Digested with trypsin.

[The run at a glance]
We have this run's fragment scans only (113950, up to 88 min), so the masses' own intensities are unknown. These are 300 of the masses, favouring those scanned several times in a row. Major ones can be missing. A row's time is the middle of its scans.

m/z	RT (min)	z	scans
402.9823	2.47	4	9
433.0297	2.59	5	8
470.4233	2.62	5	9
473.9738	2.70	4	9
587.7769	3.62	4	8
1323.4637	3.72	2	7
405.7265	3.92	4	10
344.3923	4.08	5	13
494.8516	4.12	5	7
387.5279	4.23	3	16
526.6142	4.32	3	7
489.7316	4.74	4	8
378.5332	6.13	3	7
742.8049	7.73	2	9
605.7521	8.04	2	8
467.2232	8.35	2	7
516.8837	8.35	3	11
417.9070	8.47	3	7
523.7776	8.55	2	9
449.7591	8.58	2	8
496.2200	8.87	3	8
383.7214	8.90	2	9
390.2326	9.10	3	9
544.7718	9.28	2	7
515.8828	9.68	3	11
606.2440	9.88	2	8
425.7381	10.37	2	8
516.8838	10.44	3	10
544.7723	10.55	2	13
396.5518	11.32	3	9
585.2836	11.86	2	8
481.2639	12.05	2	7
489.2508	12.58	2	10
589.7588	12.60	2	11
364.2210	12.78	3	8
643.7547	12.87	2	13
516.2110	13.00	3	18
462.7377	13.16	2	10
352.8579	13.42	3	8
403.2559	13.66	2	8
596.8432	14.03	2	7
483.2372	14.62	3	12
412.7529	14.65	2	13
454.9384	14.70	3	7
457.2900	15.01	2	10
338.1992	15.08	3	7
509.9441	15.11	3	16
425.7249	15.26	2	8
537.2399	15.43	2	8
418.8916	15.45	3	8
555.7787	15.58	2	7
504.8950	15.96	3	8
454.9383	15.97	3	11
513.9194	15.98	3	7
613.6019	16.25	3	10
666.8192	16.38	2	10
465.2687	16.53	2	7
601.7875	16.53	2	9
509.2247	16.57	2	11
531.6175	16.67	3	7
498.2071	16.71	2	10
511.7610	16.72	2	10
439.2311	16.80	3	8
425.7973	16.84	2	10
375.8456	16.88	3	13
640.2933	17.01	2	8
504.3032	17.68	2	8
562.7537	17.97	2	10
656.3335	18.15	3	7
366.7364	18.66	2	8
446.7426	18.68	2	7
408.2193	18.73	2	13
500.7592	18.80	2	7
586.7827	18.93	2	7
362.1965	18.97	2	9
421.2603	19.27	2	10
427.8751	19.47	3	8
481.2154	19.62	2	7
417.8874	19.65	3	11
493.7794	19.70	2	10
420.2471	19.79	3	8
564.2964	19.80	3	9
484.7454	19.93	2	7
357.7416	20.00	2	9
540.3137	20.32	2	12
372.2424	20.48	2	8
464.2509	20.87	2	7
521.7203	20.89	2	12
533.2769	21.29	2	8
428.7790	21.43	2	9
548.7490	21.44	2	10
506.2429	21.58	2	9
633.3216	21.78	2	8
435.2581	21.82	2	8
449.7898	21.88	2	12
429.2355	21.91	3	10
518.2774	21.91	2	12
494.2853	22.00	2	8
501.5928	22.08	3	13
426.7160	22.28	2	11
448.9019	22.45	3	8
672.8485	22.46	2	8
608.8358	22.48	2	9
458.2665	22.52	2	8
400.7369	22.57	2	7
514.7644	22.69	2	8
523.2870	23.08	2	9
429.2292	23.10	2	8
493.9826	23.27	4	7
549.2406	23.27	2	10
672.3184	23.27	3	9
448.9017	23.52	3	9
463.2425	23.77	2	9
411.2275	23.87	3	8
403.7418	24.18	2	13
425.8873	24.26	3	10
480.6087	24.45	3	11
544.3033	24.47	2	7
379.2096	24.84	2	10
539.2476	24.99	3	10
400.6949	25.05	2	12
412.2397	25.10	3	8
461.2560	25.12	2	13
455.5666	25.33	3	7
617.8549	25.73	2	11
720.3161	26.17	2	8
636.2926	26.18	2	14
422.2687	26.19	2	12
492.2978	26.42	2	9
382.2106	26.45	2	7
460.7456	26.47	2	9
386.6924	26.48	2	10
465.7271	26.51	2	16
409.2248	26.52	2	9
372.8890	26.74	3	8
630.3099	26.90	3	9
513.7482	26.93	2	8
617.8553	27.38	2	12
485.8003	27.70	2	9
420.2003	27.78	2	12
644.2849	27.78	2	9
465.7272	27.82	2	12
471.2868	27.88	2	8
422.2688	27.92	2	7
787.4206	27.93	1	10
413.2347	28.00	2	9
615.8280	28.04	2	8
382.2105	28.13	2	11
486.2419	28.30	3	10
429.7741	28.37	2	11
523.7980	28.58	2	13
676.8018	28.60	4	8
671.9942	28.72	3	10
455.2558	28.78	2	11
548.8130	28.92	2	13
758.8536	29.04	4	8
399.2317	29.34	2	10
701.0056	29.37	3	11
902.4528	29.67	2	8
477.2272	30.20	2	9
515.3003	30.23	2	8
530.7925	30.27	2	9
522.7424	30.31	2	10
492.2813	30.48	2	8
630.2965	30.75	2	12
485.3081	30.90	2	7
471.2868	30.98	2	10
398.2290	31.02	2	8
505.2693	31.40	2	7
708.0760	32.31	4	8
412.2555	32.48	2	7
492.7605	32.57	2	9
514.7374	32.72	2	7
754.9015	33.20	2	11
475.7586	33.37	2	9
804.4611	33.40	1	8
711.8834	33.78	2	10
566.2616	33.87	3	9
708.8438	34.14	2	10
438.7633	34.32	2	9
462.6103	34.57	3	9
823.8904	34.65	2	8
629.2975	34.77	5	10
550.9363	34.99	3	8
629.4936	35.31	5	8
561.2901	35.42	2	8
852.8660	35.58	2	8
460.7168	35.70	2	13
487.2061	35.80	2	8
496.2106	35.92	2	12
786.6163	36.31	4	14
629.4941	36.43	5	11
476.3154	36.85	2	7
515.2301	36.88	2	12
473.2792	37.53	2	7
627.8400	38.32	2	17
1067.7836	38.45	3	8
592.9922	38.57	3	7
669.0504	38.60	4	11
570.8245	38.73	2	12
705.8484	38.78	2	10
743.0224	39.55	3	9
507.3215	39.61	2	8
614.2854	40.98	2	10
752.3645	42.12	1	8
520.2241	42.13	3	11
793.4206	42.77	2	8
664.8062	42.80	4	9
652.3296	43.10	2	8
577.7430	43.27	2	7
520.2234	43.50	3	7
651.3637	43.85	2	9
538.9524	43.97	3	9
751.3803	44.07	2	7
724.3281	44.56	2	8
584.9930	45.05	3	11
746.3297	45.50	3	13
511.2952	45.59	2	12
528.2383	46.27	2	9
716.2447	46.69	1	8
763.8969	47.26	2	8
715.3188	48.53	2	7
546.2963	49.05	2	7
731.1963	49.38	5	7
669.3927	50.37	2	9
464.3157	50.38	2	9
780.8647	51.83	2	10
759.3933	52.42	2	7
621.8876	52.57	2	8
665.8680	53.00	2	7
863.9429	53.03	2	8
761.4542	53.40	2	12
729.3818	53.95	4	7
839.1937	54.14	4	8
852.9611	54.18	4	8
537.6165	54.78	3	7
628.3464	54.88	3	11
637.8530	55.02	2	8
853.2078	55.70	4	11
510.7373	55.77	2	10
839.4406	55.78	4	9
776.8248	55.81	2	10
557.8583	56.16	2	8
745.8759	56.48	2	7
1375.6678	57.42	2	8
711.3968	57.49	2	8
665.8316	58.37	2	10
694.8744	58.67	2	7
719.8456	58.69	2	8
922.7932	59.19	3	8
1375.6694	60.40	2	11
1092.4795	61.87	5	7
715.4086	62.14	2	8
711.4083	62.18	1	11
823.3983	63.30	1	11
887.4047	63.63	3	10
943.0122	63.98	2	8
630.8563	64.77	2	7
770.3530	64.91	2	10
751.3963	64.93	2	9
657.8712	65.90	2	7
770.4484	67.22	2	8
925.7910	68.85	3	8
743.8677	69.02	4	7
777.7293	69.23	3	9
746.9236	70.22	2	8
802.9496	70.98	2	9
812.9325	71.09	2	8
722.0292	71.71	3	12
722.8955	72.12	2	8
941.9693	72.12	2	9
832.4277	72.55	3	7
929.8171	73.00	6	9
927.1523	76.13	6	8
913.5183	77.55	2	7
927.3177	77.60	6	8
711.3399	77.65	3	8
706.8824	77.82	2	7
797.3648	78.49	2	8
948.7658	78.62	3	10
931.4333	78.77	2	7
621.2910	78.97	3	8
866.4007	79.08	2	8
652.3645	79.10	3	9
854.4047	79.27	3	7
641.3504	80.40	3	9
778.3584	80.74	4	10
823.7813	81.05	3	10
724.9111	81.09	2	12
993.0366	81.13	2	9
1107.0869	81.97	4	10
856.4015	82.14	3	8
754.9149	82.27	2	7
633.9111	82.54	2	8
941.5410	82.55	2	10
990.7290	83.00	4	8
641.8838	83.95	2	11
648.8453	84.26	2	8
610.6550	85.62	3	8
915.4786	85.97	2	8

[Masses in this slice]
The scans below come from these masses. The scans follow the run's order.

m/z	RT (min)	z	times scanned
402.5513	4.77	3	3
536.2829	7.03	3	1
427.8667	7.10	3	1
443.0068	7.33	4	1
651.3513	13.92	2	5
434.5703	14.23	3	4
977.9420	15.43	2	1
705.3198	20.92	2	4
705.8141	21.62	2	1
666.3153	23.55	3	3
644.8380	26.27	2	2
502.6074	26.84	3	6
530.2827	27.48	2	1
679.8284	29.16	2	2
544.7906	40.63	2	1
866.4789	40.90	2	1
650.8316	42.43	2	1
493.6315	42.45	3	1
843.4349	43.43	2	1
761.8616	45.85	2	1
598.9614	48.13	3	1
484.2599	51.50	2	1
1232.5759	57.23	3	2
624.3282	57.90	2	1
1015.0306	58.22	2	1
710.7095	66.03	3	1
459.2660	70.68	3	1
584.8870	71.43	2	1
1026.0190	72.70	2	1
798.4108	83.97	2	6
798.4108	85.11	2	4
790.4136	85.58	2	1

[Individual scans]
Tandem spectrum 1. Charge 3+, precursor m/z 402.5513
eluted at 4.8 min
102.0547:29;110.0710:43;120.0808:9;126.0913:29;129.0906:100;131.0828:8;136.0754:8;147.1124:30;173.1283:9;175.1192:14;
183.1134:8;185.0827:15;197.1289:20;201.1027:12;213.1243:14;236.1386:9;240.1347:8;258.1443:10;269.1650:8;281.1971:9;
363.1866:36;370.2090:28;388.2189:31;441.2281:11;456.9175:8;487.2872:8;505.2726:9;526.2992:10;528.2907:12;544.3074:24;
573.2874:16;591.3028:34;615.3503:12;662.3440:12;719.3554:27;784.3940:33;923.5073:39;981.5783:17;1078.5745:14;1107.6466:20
Explained peaks: y1 +K (147.1124) | y3 +SE (363.1866) | y5 +EV (591.3028) | y7 +GA (719.3554) | b4 (388.2189) | b5 +V (487.2872) | b6 +G (544.3074) | b7 +A (615.3503) | y2-H2O (258.1443) | y5-H2O (573.2874) | b3-H2O (269.1650) | b4-H2O (370.2090) | b6-H2O (526.2992) | immonium E (102.0547)
Leading candidate: KSATVGAEVSEK (prob. 99%)

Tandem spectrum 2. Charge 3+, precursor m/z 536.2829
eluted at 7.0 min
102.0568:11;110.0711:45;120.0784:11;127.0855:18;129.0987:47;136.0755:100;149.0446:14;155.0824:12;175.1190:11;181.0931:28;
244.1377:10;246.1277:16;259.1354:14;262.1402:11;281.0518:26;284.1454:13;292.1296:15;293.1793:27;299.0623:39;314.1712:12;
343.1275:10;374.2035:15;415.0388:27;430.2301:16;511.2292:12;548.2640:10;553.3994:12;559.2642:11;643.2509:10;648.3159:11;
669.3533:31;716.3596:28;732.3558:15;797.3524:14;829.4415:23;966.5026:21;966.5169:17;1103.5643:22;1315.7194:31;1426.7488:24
Explained peaks: y2 +DK (262.1402) | y4 +PA (430.2301) | y7 +ATN (716.3596) | y8 +I (829.4415) | y9 +H (966.5026) | y10 +H (1103.5643) | y12 +LV (1315.7194) | b2 +YQ (292.1296) | y13-NH3 (1426.7488) | immonium H (110.0711) | immonium Y (136.0755)
Leading candidate: YQLVHHIATNPADK (prob. 99%)

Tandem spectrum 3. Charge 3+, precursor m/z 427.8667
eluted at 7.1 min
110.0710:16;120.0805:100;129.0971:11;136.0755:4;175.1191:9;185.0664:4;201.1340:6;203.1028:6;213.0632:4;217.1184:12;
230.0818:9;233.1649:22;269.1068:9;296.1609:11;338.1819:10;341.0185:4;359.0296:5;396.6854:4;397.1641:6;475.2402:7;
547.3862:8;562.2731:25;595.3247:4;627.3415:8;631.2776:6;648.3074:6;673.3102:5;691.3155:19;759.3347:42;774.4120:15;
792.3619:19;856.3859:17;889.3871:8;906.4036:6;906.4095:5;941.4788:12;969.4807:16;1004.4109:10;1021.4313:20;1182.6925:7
Explained peaks: y1 +R (175.1191) | y2 +Y (338.1819) | y3 +H (475.2402) | y4 +S (562.2731) | y5 +E (691.3155) | y6 +T (792.3619) | y6^2 (396.6854) | y7 +N (906.4036) | y8 +D (1021.4313) | y5-H2O (673.3102) | y7-NH3 (889.3871) | y8-NH3 (1004.4109) | a2 (233.1649) | immonium H (110.0710) | immonium F (120.0805) | immonium Y (136.0755)
Leading candidate: FLDNTESHYR (prob. 99%)

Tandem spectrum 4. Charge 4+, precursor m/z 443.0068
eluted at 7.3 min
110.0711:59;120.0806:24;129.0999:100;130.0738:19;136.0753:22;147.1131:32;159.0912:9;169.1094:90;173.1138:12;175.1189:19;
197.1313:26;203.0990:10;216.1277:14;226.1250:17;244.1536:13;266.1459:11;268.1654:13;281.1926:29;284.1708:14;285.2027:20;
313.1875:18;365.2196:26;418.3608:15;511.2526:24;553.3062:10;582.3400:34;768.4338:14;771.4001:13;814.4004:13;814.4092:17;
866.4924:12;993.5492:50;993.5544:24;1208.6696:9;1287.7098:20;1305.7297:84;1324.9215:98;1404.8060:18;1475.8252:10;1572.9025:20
Explained peaks: y1 +K (147.1131) | y2 +H (284.1708) | y5 +GLQ (582.3400) | y7 +SV (768.4338) | y9 +PQ (993.5492) | y11 +SK (1208.6696) | y12 +P (1305.7297) | y13 +V (1404.8060) | y14 +A (1475.8252) | y15 +P (1572.9025) | b2 +VP (197.1313) | b4 +PA (365.2196) | y12-H2O (1287.7098) | int PAV (268.1654) | int PSK (313.1875) | immonium H (110.0711)
Leading candidate: VPPAVPSKPQSVGLQHK (prob. 99%)

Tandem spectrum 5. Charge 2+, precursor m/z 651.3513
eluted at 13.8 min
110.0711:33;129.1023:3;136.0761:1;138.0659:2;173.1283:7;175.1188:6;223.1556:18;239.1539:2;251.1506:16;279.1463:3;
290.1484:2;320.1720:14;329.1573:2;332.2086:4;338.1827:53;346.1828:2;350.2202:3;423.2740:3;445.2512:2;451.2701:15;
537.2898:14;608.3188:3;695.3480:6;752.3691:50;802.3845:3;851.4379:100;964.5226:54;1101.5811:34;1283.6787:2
Explained peaks: y1 +R (175.1188) | y3 +GN (346.1828) | y4 +V (445.2512) | y5 +Y (608.3188) | y6 +S (695.3480) | y7 +G (752.3691) | y8 +V (851.4379) | y9 +I (964.5226) | y10 +H (1101.5811) | b3 +SIH (338.1827) | b4 +I (451.2701) | y3-NH3 (329.1573) | b3-H2O (320.1720) | a2 (173.1283) | a4 (423.2740) | int IH-CO (223.1556) | int IH (251.1506) | int HIV (350.2202) | immonium H (110.0711) | immonium Y (136.0761)
Leading candidate: SIHIVGSYVGNR (prob. 99%)

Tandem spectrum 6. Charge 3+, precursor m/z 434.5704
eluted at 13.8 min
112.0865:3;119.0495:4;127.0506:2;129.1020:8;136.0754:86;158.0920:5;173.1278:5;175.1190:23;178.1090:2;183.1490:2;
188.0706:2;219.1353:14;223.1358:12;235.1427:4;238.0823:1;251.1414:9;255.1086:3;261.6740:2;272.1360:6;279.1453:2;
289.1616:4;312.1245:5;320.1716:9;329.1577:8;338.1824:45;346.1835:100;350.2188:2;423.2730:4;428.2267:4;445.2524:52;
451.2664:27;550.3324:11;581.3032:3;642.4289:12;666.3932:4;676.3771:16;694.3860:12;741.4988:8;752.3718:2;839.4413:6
Same neutral mass as scan 5, in a different charge state and at about the same time. The peaks in common include scan 5's b3, b4, y1, y3, y4 and y7.
Explained peaks: y1 +R (175.1190) | y2 +N (289.1616) | y3 +G (346.1835) | y4 +V (445.2524) | y7 +GSY (752.3718) | b3 +SIH (338.1824) | b4 +I (451.2664) | b5 +V (550.3324) | b7 +GS (694.3860) | y1-NH3 (158.0920) | y2-NH3 (272.1360) | y3-NH3 (329.1577) | y4-NH3 (428.2267) | b3-H2O (320.1716) | b7-H2O (676.3771) | b8-H2O (839.4413) | a2 (173.1278) | a4 (423.2730) | a7 (666.3932) | int HIV (350.2188) | immonium R-NH3 (112.0865) | immonium Y (136.0754)
Leading candidate: SIHIVGSYVGNR (prob. 99%)

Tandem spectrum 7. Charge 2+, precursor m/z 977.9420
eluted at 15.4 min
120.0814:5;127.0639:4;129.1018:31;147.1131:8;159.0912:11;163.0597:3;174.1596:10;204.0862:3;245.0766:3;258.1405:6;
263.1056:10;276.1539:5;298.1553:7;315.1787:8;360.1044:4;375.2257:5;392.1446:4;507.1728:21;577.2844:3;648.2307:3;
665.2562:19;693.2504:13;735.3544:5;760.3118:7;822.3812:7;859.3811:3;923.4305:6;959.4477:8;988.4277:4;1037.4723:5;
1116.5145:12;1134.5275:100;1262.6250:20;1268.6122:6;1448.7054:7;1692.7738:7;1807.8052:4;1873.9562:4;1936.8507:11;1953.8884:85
Explained peaks: y1 +K (147.1131) | y2 +E (276.1539) | y3 +V (375.2257) | y5 +SD (577.2844) | y7 +GT (735.3544) | y8 +S (822.3812) | y9 +T (923.4305) | y10 +N (1037.4723) | y11 +P (1134.5275) | y12 +K (1262.6250) | y13 +W (1448.7054) | y15 +ED (1692.7738) | y16 +D (1807.8052) | b2 +FD (263.1056) | b3 +E (392.1446) | b4 +D (507.1728) | b5 +W (693.2504) | y1-H2O (129.1018) | y2-H2O (258.1405) | y11-H2O (1116.5145) | a5 (665.2562) | int DE (245.0766) | int DED (360.1044) | immonium F (120.0814) | immonium W (159.0912)
Leading candidate: FDEDWKPNTSGTSDVEK (prob. 99%)

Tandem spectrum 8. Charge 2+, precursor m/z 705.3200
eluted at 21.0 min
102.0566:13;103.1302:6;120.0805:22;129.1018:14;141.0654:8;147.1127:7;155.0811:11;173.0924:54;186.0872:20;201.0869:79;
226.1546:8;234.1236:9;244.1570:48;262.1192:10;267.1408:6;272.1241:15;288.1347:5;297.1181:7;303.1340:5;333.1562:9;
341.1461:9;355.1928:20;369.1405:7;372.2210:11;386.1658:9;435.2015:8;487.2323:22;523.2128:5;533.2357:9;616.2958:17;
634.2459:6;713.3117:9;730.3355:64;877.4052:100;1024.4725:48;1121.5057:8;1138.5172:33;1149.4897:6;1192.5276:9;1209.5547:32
Explained peaks: y1 +K (147.1127) | y3 +QP (372.2210) | y5 +ED (616.2958) | y6 +N (730.3355) | y7 +F (877.4052) | y8 +F (1024.4725) | y9 +N (1138.5172) | y10 +A (1209.5547) | b2 +AE (201.0869) | b3 +A (272.1241) | b4 +N (386.1658) | b5 +F (533.2357) | y1-H2O (129.1018) | y2-H2O (226.1546) | y6-NH3 (713.3117) | y10-NH3 (1192.5276) | b4-NH3 (369.1405) | a2 (173.0924) | int AN (186.0872) | int NF-CO (234.1236) | int NF (262.1192) | int ANF (333.1562) | int DQP (341.1461) | immonium F (120.0805)
Leading candidate: AEANFFNEDQPK (prob. 99%)

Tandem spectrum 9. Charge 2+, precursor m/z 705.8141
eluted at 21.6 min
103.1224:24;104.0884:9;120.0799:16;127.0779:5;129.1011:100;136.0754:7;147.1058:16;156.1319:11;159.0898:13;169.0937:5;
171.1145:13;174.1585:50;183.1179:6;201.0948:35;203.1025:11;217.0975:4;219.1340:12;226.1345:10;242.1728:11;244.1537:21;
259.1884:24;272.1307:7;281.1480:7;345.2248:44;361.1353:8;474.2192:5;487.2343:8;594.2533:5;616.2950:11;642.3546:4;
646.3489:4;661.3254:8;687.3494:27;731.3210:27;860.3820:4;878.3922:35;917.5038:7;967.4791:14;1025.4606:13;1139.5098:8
Compared with scan 8, this peptide measures about 0.99 Da heavier. The peaks in common include scan 8's y5. Moved by the same mass: scan 8's y6 to 731.3210, y7 to 878.3922, y8 to 1025.4606, y9 to 1139.5098.
Explained peaks: y5 (616.2950) | y6 +N(+0.98) (731.3210) | y7 +F (878.3922) | y8 +F (1025.4606) | y9 +N (1139.5098) | y1-H2O (129.1011) | y7-H2O (860.3820) | immonium F (120.0799)
Leading candidate: AEANFFN(+0.98)EDQPK (prob. 90%)

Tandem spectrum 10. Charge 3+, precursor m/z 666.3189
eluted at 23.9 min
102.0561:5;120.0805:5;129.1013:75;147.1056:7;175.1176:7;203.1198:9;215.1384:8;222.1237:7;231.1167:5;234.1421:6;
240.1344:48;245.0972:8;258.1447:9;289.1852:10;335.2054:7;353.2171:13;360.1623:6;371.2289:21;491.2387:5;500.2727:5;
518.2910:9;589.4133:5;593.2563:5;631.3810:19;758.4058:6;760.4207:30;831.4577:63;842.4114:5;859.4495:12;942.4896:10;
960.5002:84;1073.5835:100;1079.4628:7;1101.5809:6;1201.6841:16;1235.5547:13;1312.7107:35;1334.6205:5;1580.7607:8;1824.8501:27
Explained peaks: y5 (593.2563) | y9 (1079.4628) | y11 +GV (1235.5547) | y12 +V (1334.6205) | y14 +FV (1580.7607) | y16 +PM(+15.99) (1824.8501) | y1-H2O (129.1013) | y2-H2O (258.1447) | immonium E (102.0561) | immonium F (120.0805)
Leading candidate: TAPM(+15.99)FVVGVNEDKYN(-17.03)GEK (prob. 25%); alternatively TAP(+15.99)MFVVGVNEDKYN(-17.03)GEK (prob. 5%)
Same sequence; the site is what is uncertain.

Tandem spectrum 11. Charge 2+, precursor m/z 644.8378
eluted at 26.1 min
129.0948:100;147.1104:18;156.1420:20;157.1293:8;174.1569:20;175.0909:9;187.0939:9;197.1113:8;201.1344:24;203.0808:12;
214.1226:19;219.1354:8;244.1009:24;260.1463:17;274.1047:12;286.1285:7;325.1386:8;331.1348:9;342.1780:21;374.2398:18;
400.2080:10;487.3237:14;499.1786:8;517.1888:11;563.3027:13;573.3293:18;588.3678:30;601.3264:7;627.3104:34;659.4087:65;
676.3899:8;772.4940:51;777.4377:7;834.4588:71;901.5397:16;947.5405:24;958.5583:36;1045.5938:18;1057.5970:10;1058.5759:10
Explained peaks: y1 +K (147.1104) | y3 +NI (374.2398) | y4 +L (487.3237) | y5 +T (588.3678) | y6 +A (659.4087) | y7 +I (772.4940) | y8 +E (901.5397) | y9 +G (958.5583) | y10 +S (1045.5938) | b6 (517.1888) | b6-H2O (499.1786) | int SGE (274.1047)
Leading candidate: AGDSGEIATLNIK (prob. 99%)

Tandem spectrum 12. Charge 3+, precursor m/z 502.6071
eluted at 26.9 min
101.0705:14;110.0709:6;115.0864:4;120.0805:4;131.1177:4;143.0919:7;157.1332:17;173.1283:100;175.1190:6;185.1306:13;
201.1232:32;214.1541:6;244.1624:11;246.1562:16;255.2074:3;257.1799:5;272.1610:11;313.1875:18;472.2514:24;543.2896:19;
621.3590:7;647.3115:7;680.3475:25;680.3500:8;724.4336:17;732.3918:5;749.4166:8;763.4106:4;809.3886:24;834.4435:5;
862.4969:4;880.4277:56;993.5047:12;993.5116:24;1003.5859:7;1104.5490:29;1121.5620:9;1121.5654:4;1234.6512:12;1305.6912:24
Explained peaks: y1 +R (175.1190) | y2 +A (246.1562) | y4 +PE (472.2514) | y5 +A (543.2896) | y6 +H (680.3475) | y7 +E (809.3886) | y8 +A (880.4277) | y9 +I (993.5116) | y10 +Q (1121.5654) | y11 +L (1234.6512) | y12 +A (1305.6912) | b2 +SL (201.1232) | b3 +A (272.1610) | y10-NH3 (1104.5490) | a2 (173.1283) | a3 (244.1624) | int ALQ (313.1875) | immonium Q (101.0705) | immonium H (110.0709)
Leading candidate: SLALQIAEHAPEAR (prob. 99%)

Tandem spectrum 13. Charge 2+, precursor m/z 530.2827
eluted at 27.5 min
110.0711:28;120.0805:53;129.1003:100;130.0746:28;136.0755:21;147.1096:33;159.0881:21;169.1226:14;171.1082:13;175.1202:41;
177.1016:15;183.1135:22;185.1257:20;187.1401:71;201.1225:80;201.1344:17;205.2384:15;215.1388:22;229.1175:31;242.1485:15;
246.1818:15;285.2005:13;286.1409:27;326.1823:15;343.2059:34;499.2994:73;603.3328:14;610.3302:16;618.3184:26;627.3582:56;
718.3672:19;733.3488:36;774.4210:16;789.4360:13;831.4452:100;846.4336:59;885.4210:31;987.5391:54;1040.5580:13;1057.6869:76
Explained peaks: y1 +R (175.1202) | y3 +PA (343.2059) | y5 +GV (499.2994) | y6 +Q (627.3582) | y7 +F (774.4210) | y8 +G (831.4452) | b2 +DL (229.1175) | b3 +G (286.1409) | y3-NH3 (326.1823) | y6-NH3 (610.3302) | a2 (201.1225) | immonium F (120.0805)
Leading candidate: DLGFQGVPAR (prob. 99%)

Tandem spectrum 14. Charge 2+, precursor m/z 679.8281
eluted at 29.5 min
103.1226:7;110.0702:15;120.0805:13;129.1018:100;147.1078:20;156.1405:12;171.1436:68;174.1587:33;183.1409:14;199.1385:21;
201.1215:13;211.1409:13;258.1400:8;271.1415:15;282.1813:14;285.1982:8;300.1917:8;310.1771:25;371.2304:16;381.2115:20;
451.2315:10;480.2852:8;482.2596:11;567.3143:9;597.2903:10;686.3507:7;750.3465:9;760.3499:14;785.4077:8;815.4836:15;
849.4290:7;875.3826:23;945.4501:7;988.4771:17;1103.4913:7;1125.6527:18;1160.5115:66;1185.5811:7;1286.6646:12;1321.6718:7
Explained peaks: y4 (482.2596) | y5 +D (597.2903) | y6 +Y (760.3499) | y7 +D (875.3826) | y8 +I (988.4771) | y9 +D (1103.4913) | y10 +G (1160.5115) | y1-H2O (129.1018) | immonium F (120.0805)
Leading candidate: VVGDIDYDSTFK (prob. 99%)

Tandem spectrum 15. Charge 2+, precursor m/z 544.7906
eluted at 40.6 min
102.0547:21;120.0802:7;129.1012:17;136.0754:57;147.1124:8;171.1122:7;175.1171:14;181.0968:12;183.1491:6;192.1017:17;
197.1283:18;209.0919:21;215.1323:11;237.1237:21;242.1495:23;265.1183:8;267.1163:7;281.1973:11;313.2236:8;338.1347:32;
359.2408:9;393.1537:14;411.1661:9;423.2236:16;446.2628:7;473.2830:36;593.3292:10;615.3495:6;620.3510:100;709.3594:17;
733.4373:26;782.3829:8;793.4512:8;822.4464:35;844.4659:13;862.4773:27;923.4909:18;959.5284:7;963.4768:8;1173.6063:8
Explained peaks: y1 +R (175.1171) | y3 +AI (359.2408) | y4 +N (473.2830) | y5 +F (620.3510) | y6 +I (733.4373) | y7 +E (862.4773) | y8 +P (959.5284) | y7-H2O (844.4659) | y7-NH3^2 (423.2236) | b2-H2O (209.0919) | b3-H2O (338.1347) | a1 (102.0547) | immonium F (120.0802)
Leading candidate: EPEIFNAIR (prob. 99%)

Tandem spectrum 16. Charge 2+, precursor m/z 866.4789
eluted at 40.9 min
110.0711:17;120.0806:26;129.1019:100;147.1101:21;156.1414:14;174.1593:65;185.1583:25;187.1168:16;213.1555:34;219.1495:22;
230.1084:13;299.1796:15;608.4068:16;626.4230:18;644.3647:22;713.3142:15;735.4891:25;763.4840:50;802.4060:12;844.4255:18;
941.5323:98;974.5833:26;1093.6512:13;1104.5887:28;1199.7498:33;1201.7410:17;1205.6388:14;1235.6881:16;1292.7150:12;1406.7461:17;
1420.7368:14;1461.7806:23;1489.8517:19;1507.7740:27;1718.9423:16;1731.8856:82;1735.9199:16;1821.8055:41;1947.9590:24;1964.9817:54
Explained peaks: y1 +K (147.1101) | y6 (644.3647) | y9 +PIS (941.5323) | y10 +Y (1104.5887) | y11 +T (1205.6388) | y13 +TN (1420.7368) | b2 +IV (213.1555) | y1-H2O (129.1019)
Leading candidate: IVVTNTYPISPESIAK (prob. 90%)

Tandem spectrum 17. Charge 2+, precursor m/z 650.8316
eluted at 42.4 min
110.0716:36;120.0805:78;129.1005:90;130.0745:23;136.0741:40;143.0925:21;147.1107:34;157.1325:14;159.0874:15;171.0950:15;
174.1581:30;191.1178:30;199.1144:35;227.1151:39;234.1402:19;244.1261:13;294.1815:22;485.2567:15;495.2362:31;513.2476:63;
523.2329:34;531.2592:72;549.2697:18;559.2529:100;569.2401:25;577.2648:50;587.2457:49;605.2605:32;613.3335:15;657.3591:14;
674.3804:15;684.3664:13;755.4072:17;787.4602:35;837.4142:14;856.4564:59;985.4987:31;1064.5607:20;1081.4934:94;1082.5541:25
Explained peaks: y1 +K (147.1107) | y2 +F (294.1815) | y5 +YGV (613.3335) | y6 +A (684.3664) | y7 +A (755.4072) | y8 +T (856.4564) | y9 +E (985.4987) | y10 +P (1082.5541) | y1-H2O (129.1005) | a2 (191.1178) | immonium F (120.0805) | immonium Y (136.0741)
Leading candidate: AFPETAAYGVFK (prob. 99%)

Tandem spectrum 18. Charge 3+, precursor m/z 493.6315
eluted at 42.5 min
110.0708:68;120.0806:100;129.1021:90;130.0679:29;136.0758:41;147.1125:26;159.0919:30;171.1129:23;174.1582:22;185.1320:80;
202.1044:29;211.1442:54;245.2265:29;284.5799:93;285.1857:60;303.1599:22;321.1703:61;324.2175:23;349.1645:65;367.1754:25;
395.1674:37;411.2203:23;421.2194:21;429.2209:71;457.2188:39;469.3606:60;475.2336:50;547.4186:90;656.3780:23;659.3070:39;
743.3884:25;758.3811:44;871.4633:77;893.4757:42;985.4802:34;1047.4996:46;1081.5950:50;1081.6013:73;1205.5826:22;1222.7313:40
Explained peaks: y1 +K (147.1125) | y6 (659.3070) | y7 +V (758.3811) | y8 +L (871.4633) | y10 +PI (1081.6013) | b2 +IA (185.1320) | y1-H2O (129.1021) | immonium H (110.0708)
Leading candidate: IAVLPILVSHNSSK picked at isotope +1 (prob. 90%)

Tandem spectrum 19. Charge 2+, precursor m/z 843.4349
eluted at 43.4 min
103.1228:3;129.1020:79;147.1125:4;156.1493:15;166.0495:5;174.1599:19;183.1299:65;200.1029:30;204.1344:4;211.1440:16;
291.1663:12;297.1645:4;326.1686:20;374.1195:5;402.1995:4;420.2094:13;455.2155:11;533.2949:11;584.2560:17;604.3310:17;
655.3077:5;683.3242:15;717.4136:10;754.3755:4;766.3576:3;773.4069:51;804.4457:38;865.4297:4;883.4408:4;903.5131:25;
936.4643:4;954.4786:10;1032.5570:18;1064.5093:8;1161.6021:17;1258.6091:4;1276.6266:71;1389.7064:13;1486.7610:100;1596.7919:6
Explained peaks: y1 +K (147.1125) | y2 +G (204.1344) | y3 +S (291.1663) | y4 +E (420.2094) | y5 +I (533.2949) | y6 +A (604.3310) | y7 +L (717.4136) | y8 +S (804.4457) | y9 +V (903.5131) | y10 +E (1032.5570) | y11 +E (1161.6021) | y12 +D (1276.6266) | y13 +I (1389.7064) | y14 +P (1486.7610) | b2 +AQ (200.1029) | y1-H2O (129.1020) | y4-H2O (402.1995) | y12-H2O (1258.6091) | int PI (211.1440) | int PID (326.1686) | int DEE (374.1195) | int PIDE (455.2155) | int PIDEE (584.2560) | int PIDEEV (683.3242)
Leading candidate: AQPIDEEVSLAIESGK (prob. 99%)

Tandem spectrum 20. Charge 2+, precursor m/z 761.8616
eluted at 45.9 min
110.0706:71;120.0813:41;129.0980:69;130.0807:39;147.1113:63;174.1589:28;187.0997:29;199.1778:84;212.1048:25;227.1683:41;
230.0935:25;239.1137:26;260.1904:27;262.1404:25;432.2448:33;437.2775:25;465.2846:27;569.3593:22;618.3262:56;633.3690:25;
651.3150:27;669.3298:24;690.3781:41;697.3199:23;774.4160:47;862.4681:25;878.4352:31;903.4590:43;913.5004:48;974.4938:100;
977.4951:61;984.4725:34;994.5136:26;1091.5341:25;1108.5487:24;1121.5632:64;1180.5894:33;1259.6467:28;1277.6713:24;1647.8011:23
Explained peaks: y1 +K (147.1113) | y2 +D (262.1404) | y4 +GI (432.2448) | y5 +W (618.3262) | y7 +GV (774.4160) | y8 +E (903.4590) | y9 +A (974.4938) | y10 +F (1121.5632) | immonium F (120.0813)
Leading candidate: ADNTFAEGVWGIDK (prob. 99%)

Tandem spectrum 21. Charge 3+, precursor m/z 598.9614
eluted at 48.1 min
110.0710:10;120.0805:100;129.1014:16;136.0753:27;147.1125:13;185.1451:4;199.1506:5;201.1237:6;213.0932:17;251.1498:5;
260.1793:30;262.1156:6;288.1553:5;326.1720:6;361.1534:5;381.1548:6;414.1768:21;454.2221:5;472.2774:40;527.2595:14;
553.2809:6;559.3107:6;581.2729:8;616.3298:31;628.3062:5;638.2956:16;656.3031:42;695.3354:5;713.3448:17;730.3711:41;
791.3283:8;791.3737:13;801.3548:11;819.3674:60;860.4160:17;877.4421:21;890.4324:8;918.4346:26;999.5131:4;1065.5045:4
Explained peaks: y1 +K (147.1125) | y4 +PDI (472.2774) | y5 +S (559.3107) | y6 +G (616.3298) | y7 +N (730.3711) | y8 +F (877.4421) | b3 +EFH (414.1768) | b4 +L (527.2595) | b5 +E (656.3031) | b6 +Y (819.3674) | b7 +V (918.4346) | b8 +F (1065.5045) | y1-H2O (129.1014) | y7-NH3 (713.3448) | y8-NH3 (860.4160) | b5-H2O (638.2956) | b6-H2O (801.3548) | b9-H2O^2 (581.2729) | a5 (628.3062) | a6 (791.3737) | int HL (251.1498) | int PDI (326.1720) | immonium H (110.0710) | immonium F (120.0805) | immonium Y (136.0753)
Leading candidate: EFHLEYVFNGSPDIK (prob. 99%)

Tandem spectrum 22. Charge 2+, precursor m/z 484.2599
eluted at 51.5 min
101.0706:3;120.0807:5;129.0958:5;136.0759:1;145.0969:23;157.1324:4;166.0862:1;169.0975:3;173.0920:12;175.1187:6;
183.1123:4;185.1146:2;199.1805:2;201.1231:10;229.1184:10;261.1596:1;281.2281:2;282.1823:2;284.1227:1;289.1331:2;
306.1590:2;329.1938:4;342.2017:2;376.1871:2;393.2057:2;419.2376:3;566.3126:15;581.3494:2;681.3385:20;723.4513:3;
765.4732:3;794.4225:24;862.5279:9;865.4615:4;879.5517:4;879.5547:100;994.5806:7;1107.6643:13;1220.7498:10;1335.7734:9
Explained peaks: y1 +R (175.1187) | y2 +M (306.1590) | y4 +FL (566.3126) | y5 +D (681.3385) | y6 +L (794.4225) | y7 +A (865.4615) | b2 +TA (173.0920) | y2-NH3 (289.1331) | a2 (145.0969) | int LDF (376.1871) | immonium F (120.0807)
Leading candidate: TALDFLMR picked at isotope +1 (prob. 99%)

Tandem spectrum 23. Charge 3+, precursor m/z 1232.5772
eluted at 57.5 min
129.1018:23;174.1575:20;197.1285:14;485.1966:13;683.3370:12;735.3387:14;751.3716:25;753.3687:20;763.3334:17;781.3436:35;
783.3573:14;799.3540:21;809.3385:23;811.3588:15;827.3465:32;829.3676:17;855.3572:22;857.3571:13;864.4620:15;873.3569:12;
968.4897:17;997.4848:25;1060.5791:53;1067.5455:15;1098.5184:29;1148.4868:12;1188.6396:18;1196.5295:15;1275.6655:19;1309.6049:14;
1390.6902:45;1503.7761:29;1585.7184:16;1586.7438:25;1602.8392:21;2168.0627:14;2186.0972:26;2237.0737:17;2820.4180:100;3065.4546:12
Explained peaks: b11 (1196.5295) | b12 +L (1309.6049) | y1-H2O (129.1018)
Leading candidate: FVDEHPGGDEILIELGGQDATGPFDDIGHSEDAIK picked at isotope +2 (prob. 40%)

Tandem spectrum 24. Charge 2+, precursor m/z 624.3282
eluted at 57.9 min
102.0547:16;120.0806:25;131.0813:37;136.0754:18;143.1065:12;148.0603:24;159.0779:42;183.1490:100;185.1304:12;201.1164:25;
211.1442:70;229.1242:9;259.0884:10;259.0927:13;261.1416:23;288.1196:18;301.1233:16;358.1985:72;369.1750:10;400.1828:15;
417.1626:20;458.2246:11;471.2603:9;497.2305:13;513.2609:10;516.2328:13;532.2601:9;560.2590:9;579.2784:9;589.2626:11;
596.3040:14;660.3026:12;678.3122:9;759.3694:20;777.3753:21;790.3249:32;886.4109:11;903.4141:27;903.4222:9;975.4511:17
Explained peaks: y1 +E (148.0603) | y2 +I (261.1416) | y3 +P (358.1985) | b6 (678.3122) | b7 +V (777.3753) | b5-H2O (589.2626) | b6-H2O (660.3026) | b7-H2O (759.3694) | int NDAV (400.1828) | immonium E (102.0547) | immonium Y (136.0754)
Leading candidate: YTLNDAVIPIE (prob. 99%)

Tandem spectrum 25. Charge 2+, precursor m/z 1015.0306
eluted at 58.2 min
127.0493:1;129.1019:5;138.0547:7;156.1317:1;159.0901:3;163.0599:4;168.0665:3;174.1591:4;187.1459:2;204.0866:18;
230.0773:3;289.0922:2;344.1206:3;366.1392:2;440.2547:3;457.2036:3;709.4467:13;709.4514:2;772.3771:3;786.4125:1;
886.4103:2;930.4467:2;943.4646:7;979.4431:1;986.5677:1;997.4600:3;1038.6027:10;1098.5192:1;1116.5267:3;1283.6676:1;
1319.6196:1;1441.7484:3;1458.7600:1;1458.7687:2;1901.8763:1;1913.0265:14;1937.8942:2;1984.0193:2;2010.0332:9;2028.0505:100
Explained peaks: y6 (709.4467) | y9 +LTD (1038.6027) | y13 (1458.7687) | y17 (1913.0265) | b2 +DN (230.0773) | b3 +N (344.1206) | b4 +L (457.2036) | b12 (1319.6196) | y11-NH3 (1283.6676) | y13-NH3 (1441.7484) | prec (2028.0505)
Leading candidate: DNNLLGTFDLTDIRPAPR picked at isotope +1 (prob. 90%)

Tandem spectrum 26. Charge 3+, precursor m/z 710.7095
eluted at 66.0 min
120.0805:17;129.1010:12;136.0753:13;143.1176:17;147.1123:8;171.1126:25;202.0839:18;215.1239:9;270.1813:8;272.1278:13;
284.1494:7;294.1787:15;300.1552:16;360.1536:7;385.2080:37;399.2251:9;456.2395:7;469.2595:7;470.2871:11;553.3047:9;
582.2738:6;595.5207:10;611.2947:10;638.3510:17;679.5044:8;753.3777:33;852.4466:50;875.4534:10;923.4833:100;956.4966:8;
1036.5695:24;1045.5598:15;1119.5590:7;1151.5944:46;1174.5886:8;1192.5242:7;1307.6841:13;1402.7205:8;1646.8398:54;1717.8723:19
Explained peaks: y7 (875.4534) | y9 +GI (1045.5598) | y10 +E (1174.5886) | y12 +DL (1402.7205) | y14 +PF (1646.8398) | y15 +A (1717.8723) | b2 +GL (171.1126) | b3 +E (300.1552) | b9 (956.4966) | a2 (143.1176) | int PFD (360.1536) | immonium F (120.0805)
Leading candidate: GLELAPFDLEGIKEDLTNR (prob. 90%)

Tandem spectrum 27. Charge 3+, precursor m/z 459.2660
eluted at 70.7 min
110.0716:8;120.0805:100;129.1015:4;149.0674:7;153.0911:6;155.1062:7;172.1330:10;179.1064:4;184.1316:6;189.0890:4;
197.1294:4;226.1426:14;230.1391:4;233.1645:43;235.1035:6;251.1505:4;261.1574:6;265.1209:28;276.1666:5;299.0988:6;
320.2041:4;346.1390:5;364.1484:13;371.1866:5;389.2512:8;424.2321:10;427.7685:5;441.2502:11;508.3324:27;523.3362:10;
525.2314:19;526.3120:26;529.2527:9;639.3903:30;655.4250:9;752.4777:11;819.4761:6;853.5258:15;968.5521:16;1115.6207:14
Explained peaks: y2 +TR (276.1666) | y3 +L (389.2512) | y4 +H (526.3120) | y5 +L (639.3903) | y5^2 (320.2041) | y6 +L (752.4777) | y7 +T (853.5258) | y8 +D (968.5521) | y9 +F (1115.6207) | b2 +FI (261.1574) | a2 (233.1645) | int LH (251.1505) | int FDT-H2O (346.1390) | int FDT (364.1484) | immonium H (110.0716) | immonium F (120.0805)
Leading candidate: FIFDTLLHLTR (prob. 90%)

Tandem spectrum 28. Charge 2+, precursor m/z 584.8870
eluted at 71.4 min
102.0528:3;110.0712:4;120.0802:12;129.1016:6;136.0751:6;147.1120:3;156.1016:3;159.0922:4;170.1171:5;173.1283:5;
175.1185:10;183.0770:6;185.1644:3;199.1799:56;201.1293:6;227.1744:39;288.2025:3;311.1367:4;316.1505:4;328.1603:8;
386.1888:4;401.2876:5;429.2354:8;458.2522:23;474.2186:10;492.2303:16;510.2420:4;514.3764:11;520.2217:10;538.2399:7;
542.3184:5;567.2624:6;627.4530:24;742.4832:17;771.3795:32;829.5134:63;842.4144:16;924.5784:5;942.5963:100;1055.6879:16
Explained peaks: y1 +R (175.1185) | y2 +L (288.2025) | y3 +I (401.2876) | y4 +I (514.3764) | y5 +I (627.4530) | y6 +D (742.4832) | y7 +S (829.5134) | y8 +L (942.5963) | y9 +L (1055.6879) | b2 +IL (227.1744) | b5 +LSD (542.3184) | y8-H2O (924.5784) | a2 (199.1799) | int LSD (316.1505) | int LLSD (429.2354)
Leading candidate: ILLSDIIILR (prob. 99%)

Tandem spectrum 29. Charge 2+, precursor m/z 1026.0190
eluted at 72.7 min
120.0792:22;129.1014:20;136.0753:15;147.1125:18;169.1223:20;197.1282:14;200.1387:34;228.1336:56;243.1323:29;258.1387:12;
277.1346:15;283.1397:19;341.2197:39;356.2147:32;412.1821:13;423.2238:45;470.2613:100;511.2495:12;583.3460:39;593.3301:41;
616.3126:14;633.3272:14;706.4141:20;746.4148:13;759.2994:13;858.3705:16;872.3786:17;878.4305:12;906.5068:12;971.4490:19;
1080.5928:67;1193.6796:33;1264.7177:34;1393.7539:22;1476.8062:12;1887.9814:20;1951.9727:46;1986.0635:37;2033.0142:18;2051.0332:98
Explained peaks: y1 +K (147.1125) | y3 +FE (423.2238) | y5 +GI (593.3301) | y6 +L (706.4141) | y10 (1080.5928) | y11 +I (1193.6796) | y12 +A (1264.7177) | y13 +E (1393.7539) | y18 (1951.9727) | b2 +VP (197.1282) | b5 +ANE (511.2495) | b8 +M(+15.99)EA (858.3705) | b9 +I (971.4490) | y1-H2O (129.1014) | y18-CH4SO (1887.9814) | prec (2051.0332) | int PAN (283.1397) | int PANE (412.1821) | immonium F (120.0792)
Leading candidate: VPANEM(+15.99)EAISSSLLGIFEK (prob. 99%)

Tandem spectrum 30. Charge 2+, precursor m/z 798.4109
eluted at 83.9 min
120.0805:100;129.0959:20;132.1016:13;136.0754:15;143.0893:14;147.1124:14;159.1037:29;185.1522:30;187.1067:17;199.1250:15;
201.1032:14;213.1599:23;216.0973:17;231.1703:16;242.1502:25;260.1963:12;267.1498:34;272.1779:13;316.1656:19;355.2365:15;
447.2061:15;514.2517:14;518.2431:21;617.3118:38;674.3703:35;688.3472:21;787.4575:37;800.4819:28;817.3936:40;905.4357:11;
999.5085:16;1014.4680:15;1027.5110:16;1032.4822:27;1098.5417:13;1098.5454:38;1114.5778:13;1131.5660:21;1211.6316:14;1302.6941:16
Explained peaks: y1 +L (132.1016) | y2 +V (231.1703) | b2 +W(+15.99)I (316.1656) | b3 +M (447.2061) | b4 +A (518.2431) | b5 +V (617.3118) | b6 +A (688.3472) | b7 +E (817.3936) | b9 +SQ (1032.4822) | y2-H2O (213.1599) | b9-H2O (1014.4680) | int AVA (242.1502) | immonium F (120.0805)
Leading candidate: W(+15.99)IMAVAESQVFSVL (prob. 65%); alternatively WIM(+15.99)AVAESQVFSVL (prob. 35%)
Same sequence; the site is what is uncertain.

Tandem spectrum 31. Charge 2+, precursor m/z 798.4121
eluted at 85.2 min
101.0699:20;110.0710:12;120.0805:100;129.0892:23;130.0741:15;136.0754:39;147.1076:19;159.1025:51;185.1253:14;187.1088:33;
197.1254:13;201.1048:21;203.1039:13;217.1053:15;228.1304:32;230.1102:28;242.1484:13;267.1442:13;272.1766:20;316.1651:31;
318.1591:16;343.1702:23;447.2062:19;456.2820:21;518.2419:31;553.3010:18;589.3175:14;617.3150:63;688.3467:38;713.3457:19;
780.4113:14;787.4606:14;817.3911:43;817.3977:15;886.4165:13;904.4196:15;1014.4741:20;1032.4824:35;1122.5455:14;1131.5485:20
Explained peaks: b2 +W(+15.99)I (316.1651) | b3 +M (447.2062) | b4 +A (518.2419) | b5 +V (617.3150) | b6 +A (688.3467) | b7 +E (817.3911) | b8 +S (904.4196) | b9 +Q (1032.4824) | b10 +V (1131.5485) | b8-H2O (886.4165) | b9-H2O (1014.4741) | a5 (589.3175) | int SV (187.1088) | int AVA (242.1484) | immonium Q (101.0699) | immonium F (120.0805)
Leading candidate: W(+15.99)IMAVAESQVFSVL (prob. 60%); alternatively WIM(+15.99)AVAESQVFSVL (prob. 35%)
Same sequence; the site is what is uncertain.

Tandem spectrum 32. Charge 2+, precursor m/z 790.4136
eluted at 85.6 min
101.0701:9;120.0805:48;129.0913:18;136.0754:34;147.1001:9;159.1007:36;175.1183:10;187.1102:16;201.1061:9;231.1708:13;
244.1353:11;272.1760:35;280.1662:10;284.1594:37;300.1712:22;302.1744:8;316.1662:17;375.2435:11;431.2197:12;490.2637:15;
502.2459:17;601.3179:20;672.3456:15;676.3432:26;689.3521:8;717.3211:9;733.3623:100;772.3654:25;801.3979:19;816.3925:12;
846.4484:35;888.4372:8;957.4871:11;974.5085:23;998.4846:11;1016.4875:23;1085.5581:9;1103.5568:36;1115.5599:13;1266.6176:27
Explained peaks: y2 +VL (231.1708) | b2 +WI (300.1712) | b4 +MA (502.2459) | b5 +V (601.3179) | b7 +AE (801.3979) | b8 +S (888.4372) | b9 +Q (1016.4875) | b10 +V (1115.5599) | b9-H2O (998.4846) | a2 (272.1760) | immonium Q (101.0701) | immonium F (120.0805)
Leading candidate: WIMAVAESQVFSVL (prob. 99%)

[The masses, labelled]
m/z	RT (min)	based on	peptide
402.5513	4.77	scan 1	KSATVGAEVSEK
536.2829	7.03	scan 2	YQLVHHIATNPADK
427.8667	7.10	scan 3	FLDNTESHYR
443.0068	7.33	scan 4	VPPAVPSKPQSVGLQHK
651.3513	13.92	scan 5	SIHIVGSYVGNR
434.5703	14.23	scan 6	SIHIVGSYVGNR
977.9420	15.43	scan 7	FDEDWKPNTSGTSDVEK
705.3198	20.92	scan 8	AEANFFNEDQPK
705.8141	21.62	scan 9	AEANFFN(+0.98)EDQPK
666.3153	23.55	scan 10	TAPM(+15.99)FVVGVNEDKYN(-17.03)GEK (only a guess)
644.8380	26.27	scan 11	AGDSGEIATLNIK
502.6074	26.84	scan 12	SLALQIAEHAPEAR
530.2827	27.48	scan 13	DLGFQGVPAR
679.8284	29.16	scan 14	VVGDIDYDSTFK
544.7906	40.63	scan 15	EPEIFNAIR
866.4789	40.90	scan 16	IVVTNTYPISPESIAK
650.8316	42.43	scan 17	AFPETAAYGVFK
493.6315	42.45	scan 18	IAVLPILVSHNSSK picked at isotope +1
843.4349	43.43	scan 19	AQPIDEEVSLAIESGK
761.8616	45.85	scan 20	ADNTFAEGVWGIDK
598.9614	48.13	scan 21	EFHLEYVFNGSPDIK
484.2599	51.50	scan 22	TALDFLMR picked at isotope +1
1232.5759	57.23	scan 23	FVDEHPGGDEILIELGGQDATGPFDDIGHSEDAIK picked at isotope +2 (only a guess)
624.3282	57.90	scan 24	YTLNDAVIPIE
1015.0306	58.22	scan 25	DNNLLGTFDLTDIRPAPR picked at isotope +1
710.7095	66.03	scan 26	GLELAPFDLEGIKEDLTNR
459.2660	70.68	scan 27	FIFDTLLHLTR
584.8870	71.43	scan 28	ILLSDIIILR
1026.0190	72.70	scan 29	VPANEM(+15.99)EAISSSLLGIFEK
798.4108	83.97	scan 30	W(+15.99)IMAVAESQVFSVL (site uncertain)
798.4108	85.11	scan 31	W(+15.99)IMAVAESQVFSVL (site uncertain)
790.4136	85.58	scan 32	WIMAVAESQVFSVL